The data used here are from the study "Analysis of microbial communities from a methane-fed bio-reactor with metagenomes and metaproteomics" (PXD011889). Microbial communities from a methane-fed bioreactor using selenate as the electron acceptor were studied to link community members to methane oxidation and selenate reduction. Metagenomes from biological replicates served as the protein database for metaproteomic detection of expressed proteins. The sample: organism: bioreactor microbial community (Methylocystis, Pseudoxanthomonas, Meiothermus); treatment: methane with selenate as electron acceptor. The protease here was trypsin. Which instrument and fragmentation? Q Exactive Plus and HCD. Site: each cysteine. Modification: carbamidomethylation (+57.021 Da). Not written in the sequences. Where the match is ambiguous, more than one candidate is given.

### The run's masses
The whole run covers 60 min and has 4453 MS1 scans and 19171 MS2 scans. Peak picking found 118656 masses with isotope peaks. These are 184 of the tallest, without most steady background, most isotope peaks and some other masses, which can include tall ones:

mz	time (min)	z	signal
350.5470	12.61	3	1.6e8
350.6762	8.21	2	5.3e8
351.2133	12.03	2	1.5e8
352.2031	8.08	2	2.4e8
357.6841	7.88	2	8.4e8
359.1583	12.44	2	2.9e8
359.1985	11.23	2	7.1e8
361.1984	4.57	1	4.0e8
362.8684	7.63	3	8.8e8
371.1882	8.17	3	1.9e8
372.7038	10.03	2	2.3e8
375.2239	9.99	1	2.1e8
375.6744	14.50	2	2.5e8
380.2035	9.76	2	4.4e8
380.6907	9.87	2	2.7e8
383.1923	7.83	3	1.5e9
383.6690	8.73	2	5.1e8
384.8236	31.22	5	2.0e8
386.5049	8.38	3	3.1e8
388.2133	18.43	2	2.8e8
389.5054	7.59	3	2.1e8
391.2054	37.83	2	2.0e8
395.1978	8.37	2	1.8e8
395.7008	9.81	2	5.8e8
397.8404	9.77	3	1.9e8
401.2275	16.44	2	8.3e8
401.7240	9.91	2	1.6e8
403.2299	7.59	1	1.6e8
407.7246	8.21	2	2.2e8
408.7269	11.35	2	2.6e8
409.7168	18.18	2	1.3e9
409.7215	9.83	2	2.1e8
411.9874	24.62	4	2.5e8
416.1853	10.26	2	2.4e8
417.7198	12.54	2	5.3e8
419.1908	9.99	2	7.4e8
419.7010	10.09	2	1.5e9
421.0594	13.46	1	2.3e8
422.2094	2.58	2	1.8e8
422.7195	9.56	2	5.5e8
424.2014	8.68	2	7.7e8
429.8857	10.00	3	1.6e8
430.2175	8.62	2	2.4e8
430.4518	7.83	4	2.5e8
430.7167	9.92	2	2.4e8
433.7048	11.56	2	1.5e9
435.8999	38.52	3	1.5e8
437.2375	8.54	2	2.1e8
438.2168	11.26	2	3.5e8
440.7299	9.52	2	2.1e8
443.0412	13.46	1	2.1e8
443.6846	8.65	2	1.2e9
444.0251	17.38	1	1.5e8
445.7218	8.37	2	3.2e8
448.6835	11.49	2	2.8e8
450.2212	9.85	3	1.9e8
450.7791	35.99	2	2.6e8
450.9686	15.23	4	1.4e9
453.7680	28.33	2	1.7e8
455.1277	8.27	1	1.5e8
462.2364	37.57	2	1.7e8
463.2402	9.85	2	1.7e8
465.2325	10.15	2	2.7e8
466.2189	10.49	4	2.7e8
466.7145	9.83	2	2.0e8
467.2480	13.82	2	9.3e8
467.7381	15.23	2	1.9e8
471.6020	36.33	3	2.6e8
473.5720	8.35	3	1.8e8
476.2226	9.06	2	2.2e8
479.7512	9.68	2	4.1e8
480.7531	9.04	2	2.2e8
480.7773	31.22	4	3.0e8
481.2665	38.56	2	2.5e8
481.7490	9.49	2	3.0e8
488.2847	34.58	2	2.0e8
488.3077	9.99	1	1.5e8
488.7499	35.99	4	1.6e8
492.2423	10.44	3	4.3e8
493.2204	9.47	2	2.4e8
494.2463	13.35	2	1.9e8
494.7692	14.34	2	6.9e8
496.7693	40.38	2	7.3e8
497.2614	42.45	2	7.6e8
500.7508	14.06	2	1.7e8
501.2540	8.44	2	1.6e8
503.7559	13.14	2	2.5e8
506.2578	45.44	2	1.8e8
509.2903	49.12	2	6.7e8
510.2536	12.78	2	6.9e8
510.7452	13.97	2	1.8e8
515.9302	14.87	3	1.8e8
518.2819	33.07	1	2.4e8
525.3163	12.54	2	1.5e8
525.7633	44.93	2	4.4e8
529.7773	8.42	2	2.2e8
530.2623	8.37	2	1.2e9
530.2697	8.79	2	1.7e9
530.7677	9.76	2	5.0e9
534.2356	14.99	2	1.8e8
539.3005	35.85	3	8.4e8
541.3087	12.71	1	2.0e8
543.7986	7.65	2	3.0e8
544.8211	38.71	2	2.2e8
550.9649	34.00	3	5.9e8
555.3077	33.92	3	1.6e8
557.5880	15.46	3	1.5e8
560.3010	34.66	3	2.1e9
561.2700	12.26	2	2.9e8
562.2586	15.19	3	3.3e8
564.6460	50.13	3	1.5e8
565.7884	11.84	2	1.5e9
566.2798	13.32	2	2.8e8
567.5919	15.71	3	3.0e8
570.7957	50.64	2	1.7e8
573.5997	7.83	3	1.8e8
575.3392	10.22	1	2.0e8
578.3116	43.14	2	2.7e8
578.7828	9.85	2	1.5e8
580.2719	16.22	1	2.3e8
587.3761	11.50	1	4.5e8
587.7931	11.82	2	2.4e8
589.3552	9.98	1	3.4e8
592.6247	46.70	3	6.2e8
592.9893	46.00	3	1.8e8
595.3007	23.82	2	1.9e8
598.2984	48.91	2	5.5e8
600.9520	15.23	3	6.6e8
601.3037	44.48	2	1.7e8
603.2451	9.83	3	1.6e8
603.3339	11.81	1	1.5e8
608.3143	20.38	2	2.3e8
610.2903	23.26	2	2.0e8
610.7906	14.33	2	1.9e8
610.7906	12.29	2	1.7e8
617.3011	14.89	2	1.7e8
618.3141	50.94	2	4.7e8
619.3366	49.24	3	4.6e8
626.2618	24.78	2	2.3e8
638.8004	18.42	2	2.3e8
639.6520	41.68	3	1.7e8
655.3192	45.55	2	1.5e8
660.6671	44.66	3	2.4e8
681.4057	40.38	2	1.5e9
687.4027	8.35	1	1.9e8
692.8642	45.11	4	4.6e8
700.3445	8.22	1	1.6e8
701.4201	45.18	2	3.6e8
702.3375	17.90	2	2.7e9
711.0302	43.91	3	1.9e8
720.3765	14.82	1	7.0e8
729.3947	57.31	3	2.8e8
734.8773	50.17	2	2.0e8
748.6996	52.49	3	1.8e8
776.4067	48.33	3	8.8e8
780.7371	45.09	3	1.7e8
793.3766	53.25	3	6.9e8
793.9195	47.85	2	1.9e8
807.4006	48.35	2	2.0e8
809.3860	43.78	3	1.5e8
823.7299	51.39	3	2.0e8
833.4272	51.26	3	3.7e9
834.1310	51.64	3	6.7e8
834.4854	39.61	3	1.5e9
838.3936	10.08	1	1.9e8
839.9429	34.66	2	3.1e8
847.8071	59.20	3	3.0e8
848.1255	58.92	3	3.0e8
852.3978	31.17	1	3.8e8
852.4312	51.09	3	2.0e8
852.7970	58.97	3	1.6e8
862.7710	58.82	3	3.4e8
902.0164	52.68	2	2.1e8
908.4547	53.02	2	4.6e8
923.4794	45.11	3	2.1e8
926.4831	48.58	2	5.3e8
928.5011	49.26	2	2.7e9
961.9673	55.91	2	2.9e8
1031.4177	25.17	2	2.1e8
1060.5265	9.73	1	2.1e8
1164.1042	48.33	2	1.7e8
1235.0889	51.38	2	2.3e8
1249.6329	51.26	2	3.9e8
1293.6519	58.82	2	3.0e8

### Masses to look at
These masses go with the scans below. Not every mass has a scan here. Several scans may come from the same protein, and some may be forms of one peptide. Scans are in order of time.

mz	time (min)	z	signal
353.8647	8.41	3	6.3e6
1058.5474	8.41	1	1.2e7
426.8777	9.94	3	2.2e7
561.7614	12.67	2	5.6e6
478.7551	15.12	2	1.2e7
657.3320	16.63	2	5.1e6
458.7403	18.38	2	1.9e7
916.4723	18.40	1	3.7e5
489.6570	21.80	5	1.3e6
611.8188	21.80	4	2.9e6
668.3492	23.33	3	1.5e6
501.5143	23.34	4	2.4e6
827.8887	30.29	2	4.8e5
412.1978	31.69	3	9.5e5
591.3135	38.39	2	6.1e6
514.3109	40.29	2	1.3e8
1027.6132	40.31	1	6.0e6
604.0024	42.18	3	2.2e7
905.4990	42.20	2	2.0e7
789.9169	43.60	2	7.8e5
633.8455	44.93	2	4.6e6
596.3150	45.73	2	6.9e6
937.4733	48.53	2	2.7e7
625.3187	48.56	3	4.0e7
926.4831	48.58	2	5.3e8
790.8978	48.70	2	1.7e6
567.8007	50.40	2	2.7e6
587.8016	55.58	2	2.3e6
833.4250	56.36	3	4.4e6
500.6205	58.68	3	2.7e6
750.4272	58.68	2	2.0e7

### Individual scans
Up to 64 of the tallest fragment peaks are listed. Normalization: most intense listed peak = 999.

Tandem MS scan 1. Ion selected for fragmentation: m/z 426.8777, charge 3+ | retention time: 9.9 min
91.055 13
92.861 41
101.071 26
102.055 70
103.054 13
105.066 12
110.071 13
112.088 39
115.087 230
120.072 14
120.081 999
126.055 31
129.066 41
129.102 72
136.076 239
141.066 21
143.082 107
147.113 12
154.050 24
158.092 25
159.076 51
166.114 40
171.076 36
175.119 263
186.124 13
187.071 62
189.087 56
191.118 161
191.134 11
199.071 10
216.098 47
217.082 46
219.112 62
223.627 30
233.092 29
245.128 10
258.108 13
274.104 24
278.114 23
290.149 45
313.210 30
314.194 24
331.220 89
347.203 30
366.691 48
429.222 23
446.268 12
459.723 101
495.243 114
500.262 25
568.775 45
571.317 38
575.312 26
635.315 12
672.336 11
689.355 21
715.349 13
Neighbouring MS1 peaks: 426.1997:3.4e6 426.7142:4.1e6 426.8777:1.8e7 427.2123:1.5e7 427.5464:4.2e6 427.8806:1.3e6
Fragment matches: y1 (175.119), y2 (331.220), y2++ (166.114), y3++ (223.627), y6++ (366.691), y8++ (459.723), y9++ (495.243), y10++ (568.775), b2 (143.082), b3 (290.149), y1-NH3 (158.092), y2-H2O (313.210), y2-NH3 (314.194), y3-NH3 (429.222), y4-NH3 (500.262), y6-NH3 (715.349), a2 (115.087), internal-AG (129.066), internal-GE-CO (159.076), internal-GE (187.071), internal-ES-CO (189.087), internal-AF-CO (191.118), internal-ES-H2O (199.071), internal-SQ (216.098), internal-ES (217.082), internal-AF (219.112), internal-AGE (258.108), internal-GES (274.104), imm(Q) (101.071), imm(E) (102.055), imm(R-NH3) (112.088), imm(F) (120.081)
Top hit: AAFAGESQAN(deam)RR
Assignment confidence: 0.99

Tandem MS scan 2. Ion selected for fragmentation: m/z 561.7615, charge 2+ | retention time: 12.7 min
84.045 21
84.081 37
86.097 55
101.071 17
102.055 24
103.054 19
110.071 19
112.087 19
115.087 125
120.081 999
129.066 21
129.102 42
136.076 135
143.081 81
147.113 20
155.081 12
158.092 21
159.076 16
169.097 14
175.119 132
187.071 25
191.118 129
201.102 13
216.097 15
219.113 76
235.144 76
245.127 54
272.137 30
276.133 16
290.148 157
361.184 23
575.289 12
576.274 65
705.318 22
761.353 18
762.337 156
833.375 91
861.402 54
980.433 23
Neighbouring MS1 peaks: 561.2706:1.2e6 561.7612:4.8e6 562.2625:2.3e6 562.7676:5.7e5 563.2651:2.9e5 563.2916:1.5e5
Against scan 1, this peptide measures about 156.10 Da lighter. Shared peaks include that scan's b2, b3 and y1.
Fragment matches: y1 (175.119), y5 (576.274), y6 (705.318), y7 (762.337), y8 (833.375), y9 (980.433), b2 (143.081), b3 (290.148), b4 (361.184), y1-NH3 (158.092), b3-H2O (272.137), a2 (115.087), internal-AG-CO (101.071), internal-AG (129.066), internal-GE-CO (159.076), internal-GE (187.071), internal-AF-CO (191.118), internal-AF (219.113), internal-FAG (276.133), imm(E-H2O) (84.045), imm(E) (102.055), imm(R-NH3) (112.087), imm(F) (120.081)
Top hit: AAFAGESQ(deam)ANR
Assignment confidence: 0.80
Next best: AAFAGESQAN(deam)R 0.10

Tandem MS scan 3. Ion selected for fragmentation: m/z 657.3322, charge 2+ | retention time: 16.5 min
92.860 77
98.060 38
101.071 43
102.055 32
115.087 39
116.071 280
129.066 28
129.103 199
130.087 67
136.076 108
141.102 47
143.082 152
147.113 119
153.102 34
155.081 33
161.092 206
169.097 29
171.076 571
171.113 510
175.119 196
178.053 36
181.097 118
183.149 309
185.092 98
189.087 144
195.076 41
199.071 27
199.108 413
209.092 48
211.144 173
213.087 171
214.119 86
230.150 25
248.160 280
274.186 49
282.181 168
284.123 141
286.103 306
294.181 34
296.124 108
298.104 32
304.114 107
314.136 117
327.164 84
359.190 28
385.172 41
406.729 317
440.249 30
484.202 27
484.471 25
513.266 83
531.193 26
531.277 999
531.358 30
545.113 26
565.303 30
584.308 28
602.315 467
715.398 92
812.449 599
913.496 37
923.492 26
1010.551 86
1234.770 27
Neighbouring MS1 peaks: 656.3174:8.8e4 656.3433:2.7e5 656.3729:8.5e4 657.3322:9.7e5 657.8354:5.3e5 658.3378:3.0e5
Fragment matches: y1 (147.113), y2 (248.160), y5 (531.277), y6 (602.315), y7 (715.398), y8 (812.449), y8++ (406.729), y9 (913.496), y10 (1010.551), b2 (189.087), b3 (304.114), y1-H2O (129.103), y1-NH3 (130.087), y2-H2O (230.150), y3-H2O (359.190), y5-H2O (513.266), y6-H2O (584.308), b2-H2O (171.076), b3-H2O (286.103), b5-H2O (484.202), a2 (161.092), internal-AP-CO (141.102), internal-PG (155.081), internal-AP (169.097), internal-PT-CO (171.113), internal-PT-H2O (181.097), internal-PI-CO (183.149), internal-DP-CO (185.092), internal-PT (199.108), internal-PI (211.144), internal-DP (213.087), internal-PIA (282.181), internal-PGE (284.123), internal-TDP-H2O (296.124), internal-TDP (314.136), internal-PGET (385.172), imm(E) (102.055)
Top hit: STDPTPIAPGETK
Assignment confidence: 0.99

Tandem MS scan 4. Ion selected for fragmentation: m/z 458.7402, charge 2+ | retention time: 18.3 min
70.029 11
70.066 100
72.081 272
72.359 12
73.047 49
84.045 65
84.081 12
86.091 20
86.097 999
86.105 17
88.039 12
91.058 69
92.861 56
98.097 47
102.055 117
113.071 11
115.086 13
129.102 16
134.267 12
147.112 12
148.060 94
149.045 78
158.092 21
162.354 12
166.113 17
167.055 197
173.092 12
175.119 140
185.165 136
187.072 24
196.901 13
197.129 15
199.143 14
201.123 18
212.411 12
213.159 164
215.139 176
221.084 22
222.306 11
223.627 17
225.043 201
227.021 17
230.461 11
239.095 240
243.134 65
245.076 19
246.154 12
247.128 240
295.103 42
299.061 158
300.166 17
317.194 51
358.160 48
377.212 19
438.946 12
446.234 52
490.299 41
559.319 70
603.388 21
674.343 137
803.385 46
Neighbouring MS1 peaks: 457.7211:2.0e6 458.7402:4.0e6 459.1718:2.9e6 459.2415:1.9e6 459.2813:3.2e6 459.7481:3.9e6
Fragment matches: y1 (175.119), y2 (246.154), y3 (317.194), y4 (446.234), y5 (559.319), y6 (674.343), y7 (803.385), b2 (243.134), b3 (358.160), y1-NH3 (158.092), y3-NH3 (300.166), a2 (215.139), imm(E-H2O) (84.045), imm(L/I) (86.097), imm(D) (88.039), imm(E) (102.055)
Top hit: LEDLEAAR
Assignment confidence: 0.95
Next best: IEDLEAAR 0.05

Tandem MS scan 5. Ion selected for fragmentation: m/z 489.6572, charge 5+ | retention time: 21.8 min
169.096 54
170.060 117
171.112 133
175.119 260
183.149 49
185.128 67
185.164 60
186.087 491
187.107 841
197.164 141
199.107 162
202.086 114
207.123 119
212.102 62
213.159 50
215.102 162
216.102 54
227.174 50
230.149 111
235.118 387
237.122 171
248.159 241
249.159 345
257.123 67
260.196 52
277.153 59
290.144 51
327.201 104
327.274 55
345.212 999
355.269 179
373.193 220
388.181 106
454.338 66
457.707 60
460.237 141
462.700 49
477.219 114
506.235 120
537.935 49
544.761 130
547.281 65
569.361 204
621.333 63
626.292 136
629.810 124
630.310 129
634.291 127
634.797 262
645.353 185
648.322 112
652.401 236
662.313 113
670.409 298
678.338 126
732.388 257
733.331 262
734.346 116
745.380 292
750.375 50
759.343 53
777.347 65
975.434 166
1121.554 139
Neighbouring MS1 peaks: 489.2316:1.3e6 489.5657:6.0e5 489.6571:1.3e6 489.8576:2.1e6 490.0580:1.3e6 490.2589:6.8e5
Fragment matches: y2 (248.159), y3 (345.212), y4 (460.237), y6 (645.353), y7 (732.388), y12 (1121.554), y13++ (629.810), y14++ (678.338), y18+++ (537.935), b3 (355.269), b4 (454.338), b5 (569.361), b6 (670.409), y2-H2O (230.149), y3-H2O (327.201), b6-H2O (652.401), a3 (327.274), internal-GGA (186.087), internal-GGAA (257.123), internal-SGKD (388.181), internal-PHGGGA (477.219), y13++ iso1 (630.310)
Top hit: KIIVDTYGGAAPHGGGAFSGKDPTK
Assignment confidence: 0.99

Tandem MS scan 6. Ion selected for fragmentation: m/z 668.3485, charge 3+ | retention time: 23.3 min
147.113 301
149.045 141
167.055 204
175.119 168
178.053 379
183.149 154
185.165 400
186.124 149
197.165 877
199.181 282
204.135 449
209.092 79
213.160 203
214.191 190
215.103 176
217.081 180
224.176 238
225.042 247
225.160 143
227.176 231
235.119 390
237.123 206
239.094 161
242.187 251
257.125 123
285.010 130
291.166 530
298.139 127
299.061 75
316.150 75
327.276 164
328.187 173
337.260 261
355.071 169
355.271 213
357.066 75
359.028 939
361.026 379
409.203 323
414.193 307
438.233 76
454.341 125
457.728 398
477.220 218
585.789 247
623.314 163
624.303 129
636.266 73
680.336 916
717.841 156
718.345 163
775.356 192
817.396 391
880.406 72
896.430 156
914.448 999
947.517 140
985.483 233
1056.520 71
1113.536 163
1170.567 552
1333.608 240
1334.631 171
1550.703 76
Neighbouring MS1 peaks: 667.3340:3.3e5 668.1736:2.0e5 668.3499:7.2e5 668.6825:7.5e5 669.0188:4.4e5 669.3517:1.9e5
Against scan 5, this peptide measures about 441.23 Da lighter. Recurring here: that scan's b3 and b4. Moved by the same mass, divided by the ion's charge: that scan's y7 to 291.166 (y3 here), y12 to 680.336 (y8 here), y13++ to 409.203 (y9++ here), y14++ to 457.728 (y10++ here).
Fragment matches: y1 (147.113), y2 (204.135), y3 (291.166), y4 (438.233), y7 (623.314), y8 (680.336), y9 (817.396), y9++ (409.203), y10 (914.448), y10++ (457.728), y11 (985.483), y12 (1056.520), y13 (1113.536), y14 (1170.567), y14++ (585.789), y16++ (717.841), y17++ (775.356), b2 (242.187), b3 (355.271), b4 (454.341), b9 (947.517), y2-H2O (186.124), y10-H2O (896.430), b2-H2O (224.176), b2-NH3 (225.160), b3-H2O (337.260), a2 (214.191), a3 (327.276), internal-IV-CO (185.165), internal-II-CO (199.181), internal-IV (213.160), internal-VD (215.103), internal-DT (217.081), internal-II (227.176), internal-PH (235.119), internal-GGAA (257.125), internal-VDT-H2O (298.139), internal-VDT (316.150), internal-IVD (328.187), internal-PHGGGA (477.220), y16++ iso1 (718.345)
Top hit: KIIVDTYGGAAPHGGGAFSGK
Assignment confidence: 0.99

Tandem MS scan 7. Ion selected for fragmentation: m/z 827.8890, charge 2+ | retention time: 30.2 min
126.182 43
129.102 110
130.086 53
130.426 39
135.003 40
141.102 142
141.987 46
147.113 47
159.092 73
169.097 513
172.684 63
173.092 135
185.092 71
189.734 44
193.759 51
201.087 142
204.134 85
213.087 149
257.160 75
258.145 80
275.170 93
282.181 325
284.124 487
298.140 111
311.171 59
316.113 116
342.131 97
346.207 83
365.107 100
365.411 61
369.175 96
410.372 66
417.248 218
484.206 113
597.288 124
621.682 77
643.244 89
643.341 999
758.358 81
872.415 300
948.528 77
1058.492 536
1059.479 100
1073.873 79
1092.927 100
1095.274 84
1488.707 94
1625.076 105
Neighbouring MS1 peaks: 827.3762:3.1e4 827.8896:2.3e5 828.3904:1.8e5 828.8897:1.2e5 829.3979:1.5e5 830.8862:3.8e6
Fragment matches: y1 (147.113), y2 (275.170), y3 (346.207), y4 (417.248), y6 (643.341), y7 (758.358), y8 (872.415), y9 (1058.492), b2 (201.087), b3 (316.113), b5 (484.206), b6 (597.288), y1-H2O (129.102), y1-NH3 (130.086), y2-H2O (257.160), y2-NH3 (258.145), a2 (173.092), internal-PA-CO (141.102), internal-PA (169.097), internal-DP-CO (185.092), internal-DP (213.087), internal-PAL (282.181), internal-DPA (284.124), internal-PEA (298.140), internal-EDP (342.131), internal-PEAA (369.175), imm(W) (159.092)
Top hit: AEDPALWNDPEAAQK
Assignment confidence: 0.99

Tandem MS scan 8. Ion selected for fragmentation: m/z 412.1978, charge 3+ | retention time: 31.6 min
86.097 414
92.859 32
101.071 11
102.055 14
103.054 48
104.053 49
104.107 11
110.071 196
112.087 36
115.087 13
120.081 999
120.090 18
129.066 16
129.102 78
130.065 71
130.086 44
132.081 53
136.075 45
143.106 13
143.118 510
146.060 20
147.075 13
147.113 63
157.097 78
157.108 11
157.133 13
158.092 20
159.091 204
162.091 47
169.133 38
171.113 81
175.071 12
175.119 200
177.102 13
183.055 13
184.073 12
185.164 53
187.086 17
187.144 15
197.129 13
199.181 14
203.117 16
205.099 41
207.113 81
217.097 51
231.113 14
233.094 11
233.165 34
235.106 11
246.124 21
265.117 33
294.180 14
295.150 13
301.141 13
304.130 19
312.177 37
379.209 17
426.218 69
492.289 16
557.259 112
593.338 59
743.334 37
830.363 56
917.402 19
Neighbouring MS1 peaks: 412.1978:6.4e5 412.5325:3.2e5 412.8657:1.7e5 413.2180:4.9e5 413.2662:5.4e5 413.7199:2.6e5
Fragment matches: y1 (175.119), y2 (312.177), y3 (426.218), y4 (557.259), y5 (743.334), y6 (830.363), y7 (917.402), b2 (171.113), y1-H2O (157.108), y1-NH3 (158.092), y2-NH3 (295.150), y3-NH3++ (205.099), a2 (143.118), internal-SS-CO (147.075), internal-SS (175.071), internal-FS-CO (207.113), internal-FS-H2O (217.097), internal-FS (235.106), imm(M) (104.053), imm(H) (110.071), imm(R-NH3) (112.087), imm(F) (120.081), imm(W) (159.091)
Top hit: AVFSSWMNHR
Assignment confidence: 0.99

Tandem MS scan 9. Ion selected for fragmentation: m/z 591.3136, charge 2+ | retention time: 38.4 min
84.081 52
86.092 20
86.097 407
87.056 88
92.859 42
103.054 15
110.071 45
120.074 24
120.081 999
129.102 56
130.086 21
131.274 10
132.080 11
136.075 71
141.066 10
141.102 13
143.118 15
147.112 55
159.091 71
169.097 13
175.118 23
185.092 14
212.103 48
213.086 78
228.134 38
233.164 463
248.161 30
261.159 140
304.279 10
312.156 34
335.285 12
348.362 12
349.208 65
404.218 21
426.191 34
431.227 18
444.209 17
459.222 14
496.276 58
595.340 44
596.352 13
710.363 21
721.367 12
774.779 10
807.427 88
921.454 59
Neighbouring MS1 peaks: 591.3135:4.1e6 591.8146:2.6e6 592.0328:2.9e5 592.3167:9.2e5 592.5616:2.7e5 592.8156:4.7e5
Fragment matches: y1 (147.112), y2 (248.161), y3 (349.208), y4 (496.276), y5 (595.340), y6 (710.363), y7 (807.427), y7++ (404.218), y8 (921.454), b2 (261.159), y1-H2O (129.102), y1-NH3 (130.086), a2 (233.164), internal-PD-CO (185.092), internal-NP (212.103), internal-PD (213.086), internal-LN (228.134), internal-PDV (312.156), internal-PDVF (459.222), imm(K-NH3) (84.081), imm(L/I) (86.097), imm(N) (87.056), imm(F) (120.081)
Top hit: FLNPDVFTTK
Assignment confidence: 0.99

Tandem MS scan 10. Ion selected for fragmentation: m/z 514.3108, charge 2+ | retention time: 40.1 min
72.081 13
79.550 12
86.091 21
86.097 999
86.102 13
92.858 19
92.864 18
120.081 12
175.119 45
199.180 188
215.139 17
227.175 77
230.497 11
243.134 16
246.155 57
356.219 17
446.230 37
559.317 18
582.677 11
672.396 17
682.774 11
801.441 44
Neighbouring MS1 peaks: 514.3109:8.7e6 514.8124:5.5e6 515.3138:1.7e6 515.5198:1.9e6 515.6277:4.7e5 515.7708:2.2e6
Fragment matches: y1 (175.119), y2 (246.155), y4 (446.230), y5 (559.317), y6 (672.396), y7 (801.441), b2 (227.175), b3 (356.219), a2 (199.180), internal-LE-CO (215.139), internal-LE (243.134), imm(L/I) (86.097)
Top hit: ILELLAQ(deam)AR
Assignment confidence: 0.98

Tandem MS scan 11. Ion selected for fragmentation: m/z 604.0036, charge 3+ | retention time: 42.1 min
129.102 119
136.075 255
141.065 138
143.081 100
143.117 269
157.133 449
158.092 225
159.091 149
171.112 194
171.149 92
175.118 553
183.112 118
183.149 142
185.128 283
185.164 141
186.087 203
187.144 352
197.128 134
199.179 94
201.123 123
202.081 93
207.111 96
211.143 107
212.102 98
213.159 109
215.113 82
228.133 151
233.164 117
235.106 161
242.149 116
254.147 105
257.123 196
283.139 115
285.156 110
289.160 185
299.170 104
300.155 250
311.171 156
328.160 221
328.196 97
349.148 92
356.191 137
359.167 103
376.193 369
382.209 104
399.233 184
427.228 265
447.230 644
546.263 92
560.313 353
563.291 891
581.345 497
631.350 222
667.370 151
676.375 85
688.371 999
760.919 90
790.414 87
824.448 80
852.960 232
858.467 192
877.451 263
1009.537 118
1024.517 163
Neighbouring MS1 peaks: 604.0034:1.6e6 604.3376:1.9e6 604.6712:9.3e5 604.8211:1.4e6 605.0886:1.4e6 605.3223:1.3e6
Fragment matches: y1 (175.118), y3 (289.160), y4 (376.193), y5 (447.230), y6 (560.313), y7 (631.350), y8 (688.371), y10 (858.467), b2 (143.081), b4 (257.123), b5 (328.160), b6 (427.228), b14 (1009.537), y1-NH3 (158.092), y2-NH3 (215.113), y4-NH3 (359.167), a6 (399.233), internal-AGG (186.087), internal-SGG (202.081), internal-GAV (228.133), internal-AGI (242.149), internal-GGAV (285.156), internal-LGGA (299.170)
Top hit: AAGGAVIGGLGGAGIGALASGGR
Assignment confidence: 0.99

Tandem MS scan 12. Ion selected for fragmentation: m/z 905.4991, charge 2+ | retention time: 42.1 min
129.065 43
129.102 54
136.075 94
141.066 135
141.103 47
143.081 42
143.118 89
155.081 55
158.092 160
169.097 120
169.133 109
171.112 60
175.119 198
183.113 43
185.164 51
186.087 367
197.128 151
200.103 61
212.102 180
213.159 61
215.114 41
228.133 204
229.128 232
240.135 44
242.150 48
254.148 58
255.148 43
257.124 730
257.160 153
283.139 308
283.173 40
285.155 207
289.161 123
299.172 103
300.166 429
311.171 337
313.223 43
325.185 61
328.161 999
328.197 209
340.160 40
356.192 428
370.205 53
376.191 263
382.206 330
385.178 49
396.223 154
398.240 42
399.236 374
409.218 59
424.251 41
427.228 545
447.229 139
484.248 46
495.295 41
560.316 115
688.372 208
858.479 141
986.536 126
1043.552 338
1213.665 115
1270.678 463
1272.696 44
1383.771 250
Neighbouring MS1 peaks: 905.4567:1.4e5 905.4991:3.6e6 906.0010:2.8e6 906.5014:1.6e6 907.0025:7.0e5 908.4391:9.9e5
The same neutral mass as scan 11, at another charge and at about the same time. Recurring here: scan 11's b6, y1, y3, y4, y5, y6, y8 and y10.
Fragment matches: y1 (175.119), y3 (289.161), y4 (376.191), y5 (447.229), y6 (560.316), y8 (688.372), y10 (858.479), y12 (986.536), y13 (1043.552), y15 (1213.665), y16 (1270.678), y17 (1383.771), b2 (143.081), b3 (200.103), b4 (257.124), b5 (328.161), b6 (427.228), y1-NH3 (158.092), y2-NH3 (215.114), b6-H2O (409.218), a4 (229.128), a5 (300.166), a6 (399.236), internal-AG (129.065), internal-AV-CO (143.118), internal-AV (171.112), internal-VI-CO (185.164), internal-AGG (186.087), internal-VI (213.159), internal-GAV (228.133), internal-AGI (242.150), internal-GGAV (285.155), internal-LGGA (299.172)
Top hit: AAGGAVIGGLGGAGIGALASGGR
Assignment confidence: 0.99

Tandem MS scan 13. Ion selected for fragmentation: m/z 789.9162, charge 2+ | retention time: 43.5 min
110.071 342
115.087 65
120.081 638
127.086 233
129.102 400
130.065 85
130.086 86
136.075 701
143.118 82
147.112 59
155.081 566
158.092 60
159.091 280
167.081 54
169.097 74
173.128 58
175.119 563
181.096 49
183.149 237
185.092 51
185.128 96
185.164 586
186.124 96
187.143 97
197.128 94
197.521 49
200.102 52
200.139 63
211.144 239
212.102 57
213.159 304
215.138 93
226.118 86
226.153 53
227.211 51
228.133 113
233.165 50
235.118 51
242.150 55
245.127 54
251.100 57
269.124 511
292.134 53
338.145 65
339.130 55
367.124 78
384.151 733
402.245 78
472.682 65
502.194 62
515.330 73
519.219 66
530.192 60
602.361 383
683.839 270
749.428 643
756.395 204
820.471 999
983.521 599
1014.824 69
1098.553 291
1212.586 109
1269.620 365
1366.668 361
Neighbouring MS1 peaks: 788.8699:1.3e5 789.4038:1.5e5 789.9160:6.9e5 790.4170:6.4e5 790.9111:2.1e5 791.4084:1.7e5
Fragment matches: y1 (175.119), y3 (402.245), y4 (515.330), y5 (602.361), y6 (749.428), y7 (820.471), y8 (983.521), y9 (1098.553), y10 (1212.586), y11 (1269.620), y12 (1366.668), y12++ (683.839), b2 (213.159), y1-NH3 (158.092), a2 (185.164), internal-PG-CO (127.086), internal-PG (155.081), internal-VP (197.128), internal-IN-CO (200.139), internal-IN (228.133), internal-PGN (269.124), internal-PGND (384.151), imm(F) (120.081), imm(Y) (136.075)
Top hit: LVPGNDYAFSINLR
Assignment confidence: 0.99

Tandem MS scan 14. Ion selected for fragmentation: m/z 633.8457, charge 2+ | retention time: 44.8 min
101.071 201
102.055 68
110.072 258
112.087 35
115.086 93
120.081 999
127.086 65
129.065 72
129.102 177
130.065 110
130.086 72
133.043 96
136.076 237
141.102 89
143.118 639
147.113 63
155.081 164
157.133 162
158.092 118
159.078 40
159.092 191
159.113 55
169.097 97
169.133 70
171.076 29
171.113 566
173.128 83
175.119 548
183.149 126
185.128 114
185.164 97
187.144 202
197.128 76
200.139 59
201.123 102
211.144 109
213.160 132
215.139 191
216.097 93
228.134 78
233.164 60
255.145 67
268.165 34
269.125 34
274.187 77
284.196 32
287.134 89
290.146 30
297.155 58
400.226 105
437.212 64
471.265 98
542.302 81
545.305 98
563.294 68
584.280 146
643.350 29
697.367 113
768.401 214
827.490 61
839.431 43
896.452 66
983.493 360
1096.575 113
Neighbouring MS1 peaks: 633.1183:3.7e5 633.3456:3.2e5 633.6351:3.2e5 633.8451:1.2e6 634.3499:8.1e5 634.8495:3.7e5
Fragment matches: y1 (175.119), y2 (290.146), y3 (437.212), y4 (584.280), y5 (697.367), y6 (768.401), y7 (896.452), y8 (983.493), y9 (1096.575), b2 (171.113), b3 (284.196), y1-NH3 (158.092), a2 (143.118), internal-AL-CO (157.133), internal-IS-CO (173.128), internal-AL (185.128), internal-VI-CO (185.164), internal-IS (201.123), internal-VI (213.160), internal-SQ (216.097), internal-SQA-H2O (269.125), internal-SQA (287.134), imm(Q) (101.071), imm(R-NH3) (112.087), imm(F) (120.081)
Top hit: AVISQALFFDR
Assignment confidence: 0.99

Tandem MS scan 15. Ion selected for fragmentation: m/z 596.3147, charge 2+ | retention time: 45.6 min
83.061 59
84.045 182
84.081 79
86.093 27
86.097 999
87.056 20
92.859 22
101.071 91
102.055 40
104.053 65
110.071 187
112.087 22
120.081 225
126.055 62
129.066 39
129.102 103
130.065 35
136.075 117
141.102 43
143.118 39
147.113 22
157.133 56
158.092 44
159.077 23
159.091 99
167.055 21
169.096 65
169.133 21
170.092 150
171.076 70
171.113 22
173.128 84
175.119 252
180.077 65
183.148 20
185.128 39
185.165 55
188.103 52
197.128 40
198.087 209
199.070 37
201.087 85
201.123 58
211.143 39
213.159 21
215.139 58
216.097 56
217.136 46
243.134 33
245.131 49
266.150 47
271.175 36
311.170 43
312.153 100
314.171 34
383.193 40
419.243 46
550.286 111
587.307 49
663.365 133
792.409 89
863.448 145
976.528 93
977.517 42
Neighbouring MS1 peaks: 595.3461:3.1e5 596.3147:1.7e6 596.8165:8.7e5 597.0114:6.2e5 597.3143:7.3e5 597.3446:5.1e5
Fragment matches: y1 (175.119), y3 (419.243), y4 (550.286), y5 (663.365), y6 (792.409), y7 (863.448), y8 (976.528), b2 (216.097), y1-NH3 (158.092), y2-NH3 (271.175), b2-H2O (198.087), b2-NH3 (199.070), b3-H2O (311.170), b3-NH3 (312.153), b4-NH3 (383.193), a1 (101.071), a2 (188.103), p-H2O++ (587.307), internal-LA-CO (157.133), internal-SL-CO (173.128), internal-LA (185.128), internal-AE (201.087), internal-SL (201.123), internal-EI-CO (215.139), internal-IM-CO (217.136), internal-EI (243.134), internal-IM (245.131), internal-LAE (314.171), imm(E-H2O) (84.045), imm(L/I) (86.097), imm(E) (102.055), imm(M) (104.053), imm(R-NH3) (112.087)
Top hit: QSLAEIMMIR
Assignment confidence: 0.99

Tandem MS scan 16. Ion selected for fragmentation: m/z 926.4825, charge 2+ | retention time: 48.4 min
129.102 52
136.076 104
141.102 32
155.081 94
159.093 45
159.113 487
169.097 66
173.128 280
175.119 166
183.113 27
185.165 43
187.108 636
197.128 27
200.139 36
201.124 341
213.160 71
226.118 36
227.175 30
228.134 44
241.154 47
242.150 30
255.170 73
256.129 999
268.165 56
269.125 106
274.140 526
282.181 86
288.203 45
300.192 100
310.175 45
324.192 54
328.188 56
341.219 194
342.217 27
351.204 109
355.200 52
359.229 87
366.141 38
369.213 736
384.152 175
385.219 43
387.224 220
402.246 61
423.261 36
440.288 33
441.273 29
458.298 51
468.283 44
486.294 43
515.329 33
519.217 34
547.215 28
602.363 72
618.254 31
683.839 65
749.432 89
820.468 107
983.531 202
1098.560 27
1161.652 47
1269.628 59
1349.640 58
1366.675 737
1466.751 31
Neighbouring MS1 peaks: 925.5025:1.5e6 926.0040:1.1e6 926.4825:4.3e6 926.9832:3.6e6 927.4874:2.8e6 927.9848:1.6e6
Against scan 13, the neutral mass is about 273.13 Da heavier. Recurring here: scan 13's y5, y6, y7, y8, y9, y11, y12 and y12++. Moved by the same mass: scan 13's b2 to 486.294 (b5 here).
Fragment matches: y1 (175.119), y2 (288.203), y3 (402.246), y4 (515.329), y5 (602.363), y6 (749.432), y7 (820.468), y8 (983.531), y9 (1098.560), y11 (1269.628), y12 (1366.675), y12++ (683.839), b2 (187.108), b3 (274.140), b4 (387.224), b5 (486.294), y3-NH3 (385.219), y12-NH3 (1349.640), b2-H2O (169.097), b3-H2O (256.129), b4-H2O (369.213), b5-H2O (468.283), a2 (159.113), a4 (359.229), a5 (458.298), internal-PG (155.081), internal-SL-CO (173.128), internal-SL-H2O (183.113), internal-LV-CO (185.165), internal-VP (197.128), internal-IN-CO (200.139), internal-SL (201.124), internal-LV (213.160), internal-IN (228.134), internal-PGN (269.125), internal-VSL-H2O (282.181), internal-VSL (300.192), internal-INL (341.219), internal-PGND (384.152), internal-PGNDY (547.215), internal-PGNDYA (618.254), imm(Y) (136.076)
Top hit: SVSLVPGNDYAFSINLR
Assignment confidence: 0.99

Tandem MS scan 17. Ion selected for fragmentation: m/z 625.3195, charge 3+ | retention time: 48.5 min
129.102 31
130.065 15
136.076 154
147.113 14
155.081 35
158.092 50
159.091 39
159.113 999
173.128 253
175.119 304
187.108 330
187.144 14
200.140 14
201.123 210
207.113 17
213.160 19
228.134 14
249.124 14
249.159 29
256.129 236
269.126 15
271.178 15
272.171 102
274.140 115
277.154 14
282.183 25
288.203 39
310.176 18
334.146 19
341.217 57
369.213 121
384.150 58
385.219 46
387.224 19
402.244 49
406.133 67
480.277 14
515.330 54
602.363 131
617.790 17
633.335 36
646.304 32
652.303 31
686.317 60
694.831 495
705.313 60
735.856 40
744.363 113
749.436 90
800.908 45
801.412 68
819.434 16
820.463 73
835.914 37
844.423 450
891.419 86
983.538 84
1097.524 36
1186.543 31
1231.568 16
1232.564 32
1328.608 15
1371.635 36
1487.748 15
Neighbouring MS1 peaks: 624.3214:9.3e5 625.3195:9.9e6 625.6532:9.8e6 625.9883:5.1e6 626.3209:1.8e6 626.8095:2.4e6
Relative to scan 16, this peptide measures about 21.99 Da heavier. The peaks in common include that scan's y1, y2, y3, y4, y5, y6, y7 and y8. Shifted by that mass, divided by the ion's charge: that scan's y12++ to 694.831.
Fragment matches: y1 (175.119), y2 (288.203), y3 (402.244), y4 (515.330), y5 (602.363), y6 (749.436), y7 (820.463), y8 (983.538), y10++ (617.790), y11++ (646.304), y12++ (694.831), y13++ (744.363), y14++ (800.908), y15++ (844.423), b2 (187.108), b3 (274.140), b4 (387.224), b9 (891.419), y1-NH3 (158.092), y2-NH3 (271.178), y3-NH3 (385.219), y12-NH3 (1371.635), y12-NH3++ (686.317), y13-NH3++ (735.856), y15-NH3++ (835.914), b3-H2O (256.129), b4-H2O (369.213), a2 (159.113), internal-PG (155.081), internal-SL-CO (173.128), internal-IN-CO (200.140), internal-SL (201.123), internal-LV (213.160), internal-IN (228.134), internal-PGN (269.126), internal-INL (341.217), internal-PGND(na) (406.133), imm(Y) (136.076), y14++ iso1 (801.412)
Top hit: SVSLVPGNDYAFSINLR with a sodium ion in place of a proton (+21.982 Da); the site is not settled
Assignment confidence: 0.90

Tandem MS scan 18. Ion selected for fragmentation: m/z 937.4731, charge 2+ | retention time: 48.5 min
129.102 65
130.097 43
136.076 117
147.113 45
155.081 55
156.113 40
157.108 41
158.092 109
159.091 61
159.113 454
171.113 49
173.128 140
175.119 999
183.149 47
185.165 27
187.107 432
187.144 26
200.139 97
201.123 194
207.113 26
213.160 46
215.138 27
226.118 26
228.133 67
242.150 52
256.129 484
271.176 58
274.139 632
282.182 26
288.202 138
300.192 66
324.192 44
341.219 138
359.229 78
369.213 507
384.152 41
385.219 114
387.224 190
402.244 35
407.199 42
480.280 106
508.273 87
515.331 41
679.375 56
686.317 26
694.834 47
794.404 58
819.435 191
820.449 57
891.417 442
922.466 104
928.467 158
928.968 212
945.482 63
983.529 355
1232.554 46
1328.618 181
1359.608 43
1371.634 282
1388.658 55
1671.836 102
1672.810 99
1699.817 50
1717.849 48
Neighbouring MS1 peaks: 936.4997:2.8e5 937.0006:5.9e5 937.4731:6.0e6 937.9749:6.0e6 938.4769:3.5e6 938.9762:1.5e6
Same neutral mass as scan 17, in a different charge state and at about the same time. The peaks in common include that scan's b4, b9, y1, y2, y3, y4, y8 and y12++.
Fragment matches: y1 (175.119), y2 (288.202), y3 (402.244), y4 (515.331), y8 (983.529), y12 (1388.658), y12++ (694.834), b2 (187.107), b3 (274.139), b4 (387.224), b9 (891.417), b13 (1359.608), b16 (1699.817), y1-H2O (157.108), y1-NH3 (158.092), y2-NH3 (271.176), y3-NH3 (385.219), y12-NH3 (1371.634), y12-NH3++ (686.317), b3-H2O (256.129), b4-H2O (369.213), a2 (159.113), a4 (359.229), a16 (1671.836), p-H2O++ (928.467), p-NH3++ (928.968), internal-PG (155.081), internal-SL-CO (173.128), internal-LV-CO (185.165), internal-IN-CO (200.139), internal-SL (201.123), internal-LV (213.160), internal-IN (228.133), internal-VSL-H2O (282.182), internal-VSL (300.192), internal-INL (341.219), imm(Y) (136.076)
Top hit: SVSLVPGNDYAFSINLR and a sodium ion in place of a proton (+21.982 Da), position not fixed by the fragments
Assignment confidence: 0.90

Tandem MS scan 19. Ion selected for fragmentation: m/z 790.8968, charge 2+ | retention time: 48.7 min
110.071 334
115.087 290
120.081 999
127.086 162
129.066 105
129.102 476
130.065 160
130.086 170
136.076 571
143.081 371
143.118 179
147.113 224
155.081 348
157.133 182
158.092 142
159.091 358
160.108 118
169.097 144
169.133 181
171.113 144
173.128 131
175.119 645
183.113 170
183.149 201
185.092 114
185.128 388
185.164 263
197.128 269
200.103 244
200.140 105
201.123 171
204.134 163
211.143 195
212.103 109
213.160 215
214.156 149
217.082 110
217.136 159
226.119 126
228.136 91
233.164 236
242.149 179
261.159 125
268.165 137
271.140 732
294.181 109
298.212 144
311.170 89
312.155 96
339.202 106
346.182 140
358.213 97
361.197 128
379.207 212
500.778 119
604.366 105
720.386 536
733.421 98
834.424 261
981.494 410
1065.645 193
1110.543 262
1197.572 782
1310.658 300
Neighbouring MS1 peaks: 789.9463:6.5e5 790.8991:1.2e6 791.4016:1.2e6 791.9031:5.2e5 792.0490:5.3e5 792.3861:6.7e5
Fragment matches: y1 (175.119), y3 (379.207), y6 (720.386), y7 (834.424), y8 (981.494), y9 (1110.543), y10 (1197.572), y11 (1310.658), b2 (143.081), b3 (271.140), y1-NH3 (158.092), y3-H2O (361.197), a2 (115.087), imm(F) (120.081)
Top hit: AAQLSEFNPMLGFR
Assignment confidence: 0.99

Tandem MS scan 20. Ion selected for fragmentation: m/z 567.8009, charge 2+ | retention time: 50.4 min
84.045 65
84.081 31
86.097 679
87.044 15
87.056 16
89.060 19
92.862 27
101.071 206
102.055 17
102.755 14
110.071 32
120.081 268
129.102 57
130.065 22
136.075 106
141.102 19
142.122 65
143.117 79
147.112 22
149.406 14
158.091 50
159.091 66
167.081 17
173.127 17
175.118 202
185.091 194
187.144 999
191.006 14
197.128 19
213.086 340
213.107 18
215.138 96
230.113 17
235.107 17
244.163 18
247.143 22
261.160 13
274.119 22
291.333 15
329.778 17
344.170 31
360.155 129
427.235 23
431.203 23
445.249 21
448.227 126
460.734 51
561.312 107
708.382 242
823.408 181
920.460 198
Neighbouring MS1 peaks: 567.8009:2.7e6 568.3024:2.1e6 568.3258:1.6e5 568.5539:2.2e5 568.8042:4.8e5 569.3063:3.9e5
Fragment matches: y1 (175.118), y3 (448.227), y4 (561.312), y5 (708.382), y6 (823.408), y7 (920.460), y7++ (460.734), b2 (215.138), y1-NH3 (158.091), y2-NH3 (344.170), y3-NH3 (431.203), b2-H2O (197.128), a2 (187.144), internal-PD-CO (185.091), internal-PD (213.086), internal-FL (261.160), internal-SW (274.119), internal-PDF (360.155), imm(L/I) (86.097), imm(F) (120.081), imm(W) (159.091)
Top hit: TLPDFLSWR
Assignment confidence: 0.99

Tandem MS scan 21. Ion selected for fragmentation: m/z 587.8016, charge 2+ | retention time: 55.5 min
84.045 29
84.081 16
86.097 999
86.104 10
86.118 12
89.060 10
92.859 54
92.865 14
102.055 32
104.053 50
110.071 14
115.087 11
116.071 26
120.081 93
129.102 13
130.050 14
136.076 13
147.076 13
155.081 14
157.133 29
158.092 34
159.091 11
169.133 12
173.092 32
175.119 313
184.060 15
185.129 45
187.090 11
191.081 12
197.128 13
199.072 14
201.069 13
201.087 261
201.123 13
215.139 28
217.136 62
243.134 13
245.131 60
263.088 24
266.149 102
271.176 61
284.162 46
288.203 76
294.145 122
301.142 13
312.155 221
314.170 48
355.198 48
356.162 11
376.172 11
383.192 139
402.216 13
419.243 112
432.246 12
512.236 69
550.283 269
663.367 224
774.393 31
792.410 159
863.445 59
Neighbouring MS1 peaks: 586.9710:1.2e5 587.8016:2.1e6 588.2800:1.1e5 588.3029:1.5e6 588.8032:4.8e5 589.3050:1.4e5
Relative to scan 15, the neutral mass is about 17.03 Da lighter. Recurring here: scan 15's y1, y3, y4, y5, y6 and y7. Shifted by that mass: scan 15's b2 to 199.072.
Fragment matches: y1 (175.119), y2 (288.203), y3 (419.243), y4 (550.283), y5 (663.367), y6 (792.410), y7 (863.445), b2 (199.072), b3 (312.155), b4 (383.192), b5 (512.236), y1-NH3 (158.092), y2-NH3 (271.176), y3-NH3 (402.216), y6-H2O (774.393), b3-H2O (294.145), a1 (84.045), a3 (284.162), a4 (355.198), internal-LA-CO (157.133), internal-AE-CO (173.092), internal-LA (185.129), internal-AE (201.087), internal-SL (201.123), internal-EI-CO (215.139), internal-IM-CO (217.136), internal-EI (243.134), internal-IM (245.131), internal-MM (263.088), internal-LAE (314.170), internal-IMM (376.172), imm(L/I) (86.097), imm(E) (102.055), imm(M) (104.053)
Top hit: (pyro)-QSLAEIMMIR
Assignment confidence: 0.99

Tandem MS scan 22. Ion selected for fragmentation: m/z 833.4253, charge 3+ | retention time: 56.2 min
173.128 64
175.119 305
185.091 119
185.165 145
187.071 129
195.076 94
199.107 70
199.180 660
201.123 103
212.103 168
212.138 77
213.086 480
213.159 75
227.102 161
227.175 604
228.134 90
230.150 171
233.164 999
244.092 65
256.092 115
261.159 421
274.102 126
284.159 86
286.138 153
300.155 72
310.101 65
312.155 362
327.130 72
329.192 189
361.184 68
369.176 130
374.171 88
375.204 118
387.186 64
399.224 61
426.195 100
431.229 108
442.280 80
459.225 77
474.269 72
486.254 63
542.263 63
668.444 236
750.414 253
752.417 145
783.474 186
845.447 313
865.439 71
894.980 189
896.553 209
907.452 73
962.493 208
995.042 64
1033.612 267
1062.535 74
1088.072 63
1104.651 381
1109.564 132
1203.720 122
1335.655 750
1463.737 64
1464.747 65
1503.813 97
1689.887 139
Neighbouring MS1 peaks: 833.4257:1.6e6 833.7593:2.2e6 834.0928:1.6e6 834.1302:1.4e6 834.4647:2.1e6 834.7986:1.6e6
Fragment matches: no assignments
Top hit: none found

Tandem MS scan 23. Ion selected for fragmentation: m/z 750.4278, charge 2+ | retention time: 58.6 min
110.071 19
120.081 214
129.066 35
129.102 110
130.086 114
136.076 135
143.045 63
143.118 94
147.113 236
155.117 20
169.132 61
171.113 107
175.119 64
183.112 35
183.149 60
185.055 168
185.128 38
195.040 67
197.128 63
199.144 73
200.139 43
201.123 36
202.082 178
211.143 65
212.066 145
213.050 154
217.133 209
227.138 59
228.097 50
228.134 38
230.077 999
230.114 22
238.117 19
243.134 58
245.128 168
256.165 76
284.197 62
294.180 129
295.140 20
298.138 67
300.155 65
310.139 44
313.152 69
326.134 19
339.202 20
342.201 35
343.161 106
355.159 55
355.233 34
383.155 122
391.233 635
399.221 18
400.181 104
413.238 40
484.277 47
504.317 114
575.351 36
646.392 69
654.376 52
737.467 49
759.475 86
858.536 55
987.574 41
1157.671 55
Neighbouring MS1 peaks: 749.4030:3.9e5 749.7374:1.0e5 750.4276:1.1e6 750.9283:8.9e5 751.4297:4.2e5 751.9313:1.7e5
Fragment matches: y1 (147.113), y2 (294.180), y3 (391.233), y4 (504.317), y5 (575.351), y6 (646.392), y7 (759.475), y8 (858.536), y9 (987.574), b2 (230.077), b3 (343.161), b4 (400.181), y1-H2O (129.102), y1-NH3 (130.086), b2-H2O (212.066), b2-NH3 (213.050), b3-NH3 (326.134), b4-NH3 (383.155), a2 (202.082), internal-LG-CO (143.118), internal-LG (171.113), internal-LP-CO (183.149), internal-LA (185.128), internal-NL-CO (200.139), internal-LP (211.143), internal-PF-CO (217.133), internal-NL (228.134), internal-LE (243.134), internal-PF (245.128), internal-LAA (256.165), internal-LGL (284.197), internal-GLE (300.155), internal-LEV (342.201), internal-VLAA (355.233), internal-GLEV (399.221), internal-LGLE (413.238), imm(F) (120.081)
Top hit: DNLGLEVLAALPFK
Assignment confidence: 0.99

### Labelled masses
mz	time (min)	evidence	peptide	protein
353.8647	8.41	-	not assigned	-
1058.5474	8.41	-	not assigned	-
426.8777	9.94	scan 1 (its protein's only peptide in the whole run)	AAFAGESQAN(deam)RR	Rubrerythrin (A0A9W6LRX2) (rests on one peptide)
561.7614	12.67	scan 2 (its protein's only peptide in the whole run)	AAFAGESQ(deam)ANR (site uncertain)	Rubrerythrin (A0A9W6LRX2) (rests on one peptide)
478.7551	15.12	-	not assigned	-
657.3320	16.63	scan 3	STDPTPIAPGETK	Methane monooxygenase/ammonia monooxygenase subunit B (A0ABX6EKH0)
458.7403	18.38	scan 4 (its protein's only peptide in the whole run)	LEDLEAAR	trpC (rests on one peptide)
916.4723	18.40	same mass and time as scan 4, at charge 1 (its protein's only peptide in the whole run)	LEDLEAAR	trpC (rests on one peptide)
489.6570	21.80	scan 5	KIIVDTYGGAAPHGGGAFSGKDPTK	Methionine adenosyltransferase (A0A9W6GTY3)
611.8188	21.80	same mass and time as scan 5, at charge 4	KIIVDTYGGAAPHGGGAFSGKDPTK	Methionine adenosyltransferase (A0A9W6GTY3)
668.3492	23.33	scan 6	KIIVDTYGGAAPHGGGAFSGK	Methionine adenosyltransferase (A0A9W6GTY3)
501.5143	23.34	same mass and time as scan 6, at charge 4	KIIVDTYGGAAPHGGGAFSGK	Methionine adenosyltransferase (A0A9W6GTY3)
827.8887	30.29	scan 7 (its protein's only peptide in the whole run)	AEDPALWNDPEAAQK	prfB (rests on one peptide)
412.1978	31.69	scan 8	AVFSSWMNHR	ppdK
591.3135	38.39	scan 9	FLNPDVFTTK	Methane monooxygenase/ammonia monooxygenase subunit B (A0ABX6EKH0)
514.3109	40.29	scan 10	ILELLAQ(deam)AR	a variant or close relative of Methionine adenosyltransferase (A0A9W6GTY3)
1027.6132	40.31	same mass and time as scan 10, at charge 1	ILELLAQ(deam)AR	a variant or close relative of Methionine adenosyltransferase (A0A9W6GTY3)
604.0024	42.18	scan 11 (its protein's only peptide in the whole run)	AAGGAVIGGLGGAGIGALASGGR	Glycine zipper domain-containing protein (A0ABX6EJN1) (rests on one peptide)
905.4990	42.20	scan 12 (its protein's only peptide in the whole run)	AAGGAVIGGLGGAGIGALASGGR	Glycine zipper domain-containing protein (A0ABX6EJN1) (rests on one peptide)
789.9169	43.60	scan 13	LVPGNDYAFSINLR	Methane monooxygenase/ammonia monooxygenase subunit B (A0ABX6EKH0)
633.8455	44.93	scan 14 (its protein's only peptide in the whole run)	AVISQALFFDR	Two-component response regulator (A0A9W6GQP9) (rests on one peptide)
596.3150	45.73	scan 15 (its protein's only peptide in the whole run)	QSLAEIMMIR	Zinc metalloprotease (A0A9W6GU81) (rests on one peptide)
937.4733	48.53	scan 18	SVSLVPGNDYAFSINLR and a sodium ion in place of a proton (+21.982 Da), position not fixed by the fragments	Methane monooxygenase/ammonia monooxygenase subunit B (A0ABX6EKH0)
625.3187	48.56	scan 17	SVSLVPGNDYAFSINLR plus a sodium ion in place of a proton (+21.982 Da), site not determined	Methane monooxygenase/ammonia monooxygenase subunit B (A0ABX6EKH0)
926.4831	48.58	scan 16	SVSLVPGNDYAFSINLR	Methane monooxygenase/ammonia monooxygenase subunit B (A0ABX6EKH0)
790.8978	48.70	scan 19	AAQLSEFNPMLGFR	a variant or close relative of ppdK
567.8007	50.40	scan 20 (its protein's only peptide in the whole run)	TLPDFLSWR	Glycerophosphodiester phosphodiesterase (A0ABX6EKT6) (rests on one peptide)
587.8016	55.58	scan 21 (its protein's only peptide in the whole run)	(pyro)-QSLAEIMMIR	Zinc metalloprotease (A0A9W6GU81) (rests on one peptide)
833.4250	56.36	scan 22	not assigned	-
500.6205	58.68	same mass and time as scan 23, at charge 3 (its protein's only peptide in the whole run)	DNLGLEVLAALPFK	Outer membrane beta-barrel protein (A0ABX6R791) (rests on one peptide)
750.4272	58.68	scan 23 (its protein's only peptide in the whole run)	DNLGLEVLAALPFK	Outer membrane beta-barrel protein (A0ABX6R791) (rests on one peptide)

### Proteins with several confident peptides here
- Scans 1 and 2: 2 peptides of Rubrerythrin (LMG27198_17310, A0A9W6LRX2, Methylocystis echinoides). These scans cover residues 15-26 of its 139 residues.
- Scans 3, 9, 13, 16, 17 and 18: 4 peptides of Methane monooxygenase/ammonia monooxygenase subunit B (F7D13_05015, A0ABX6EKH0, Methylocystis rosea). These scans cover residues 109-125, 326-335 and 349-361 of its 420 residues.
- Scans 5, 6 and 10: 3 peptides of Methionine adenosyltransferase (metK_1, A0A9W6GTY3, Methylocystis echinoides) or of its close relatives.
- Scans 8 and 19: 2 peptides of Pyruvate, phosphate dikinase (ppdK, A0A9W6GSG4, Methylocystis echinoides) or of its close relatives.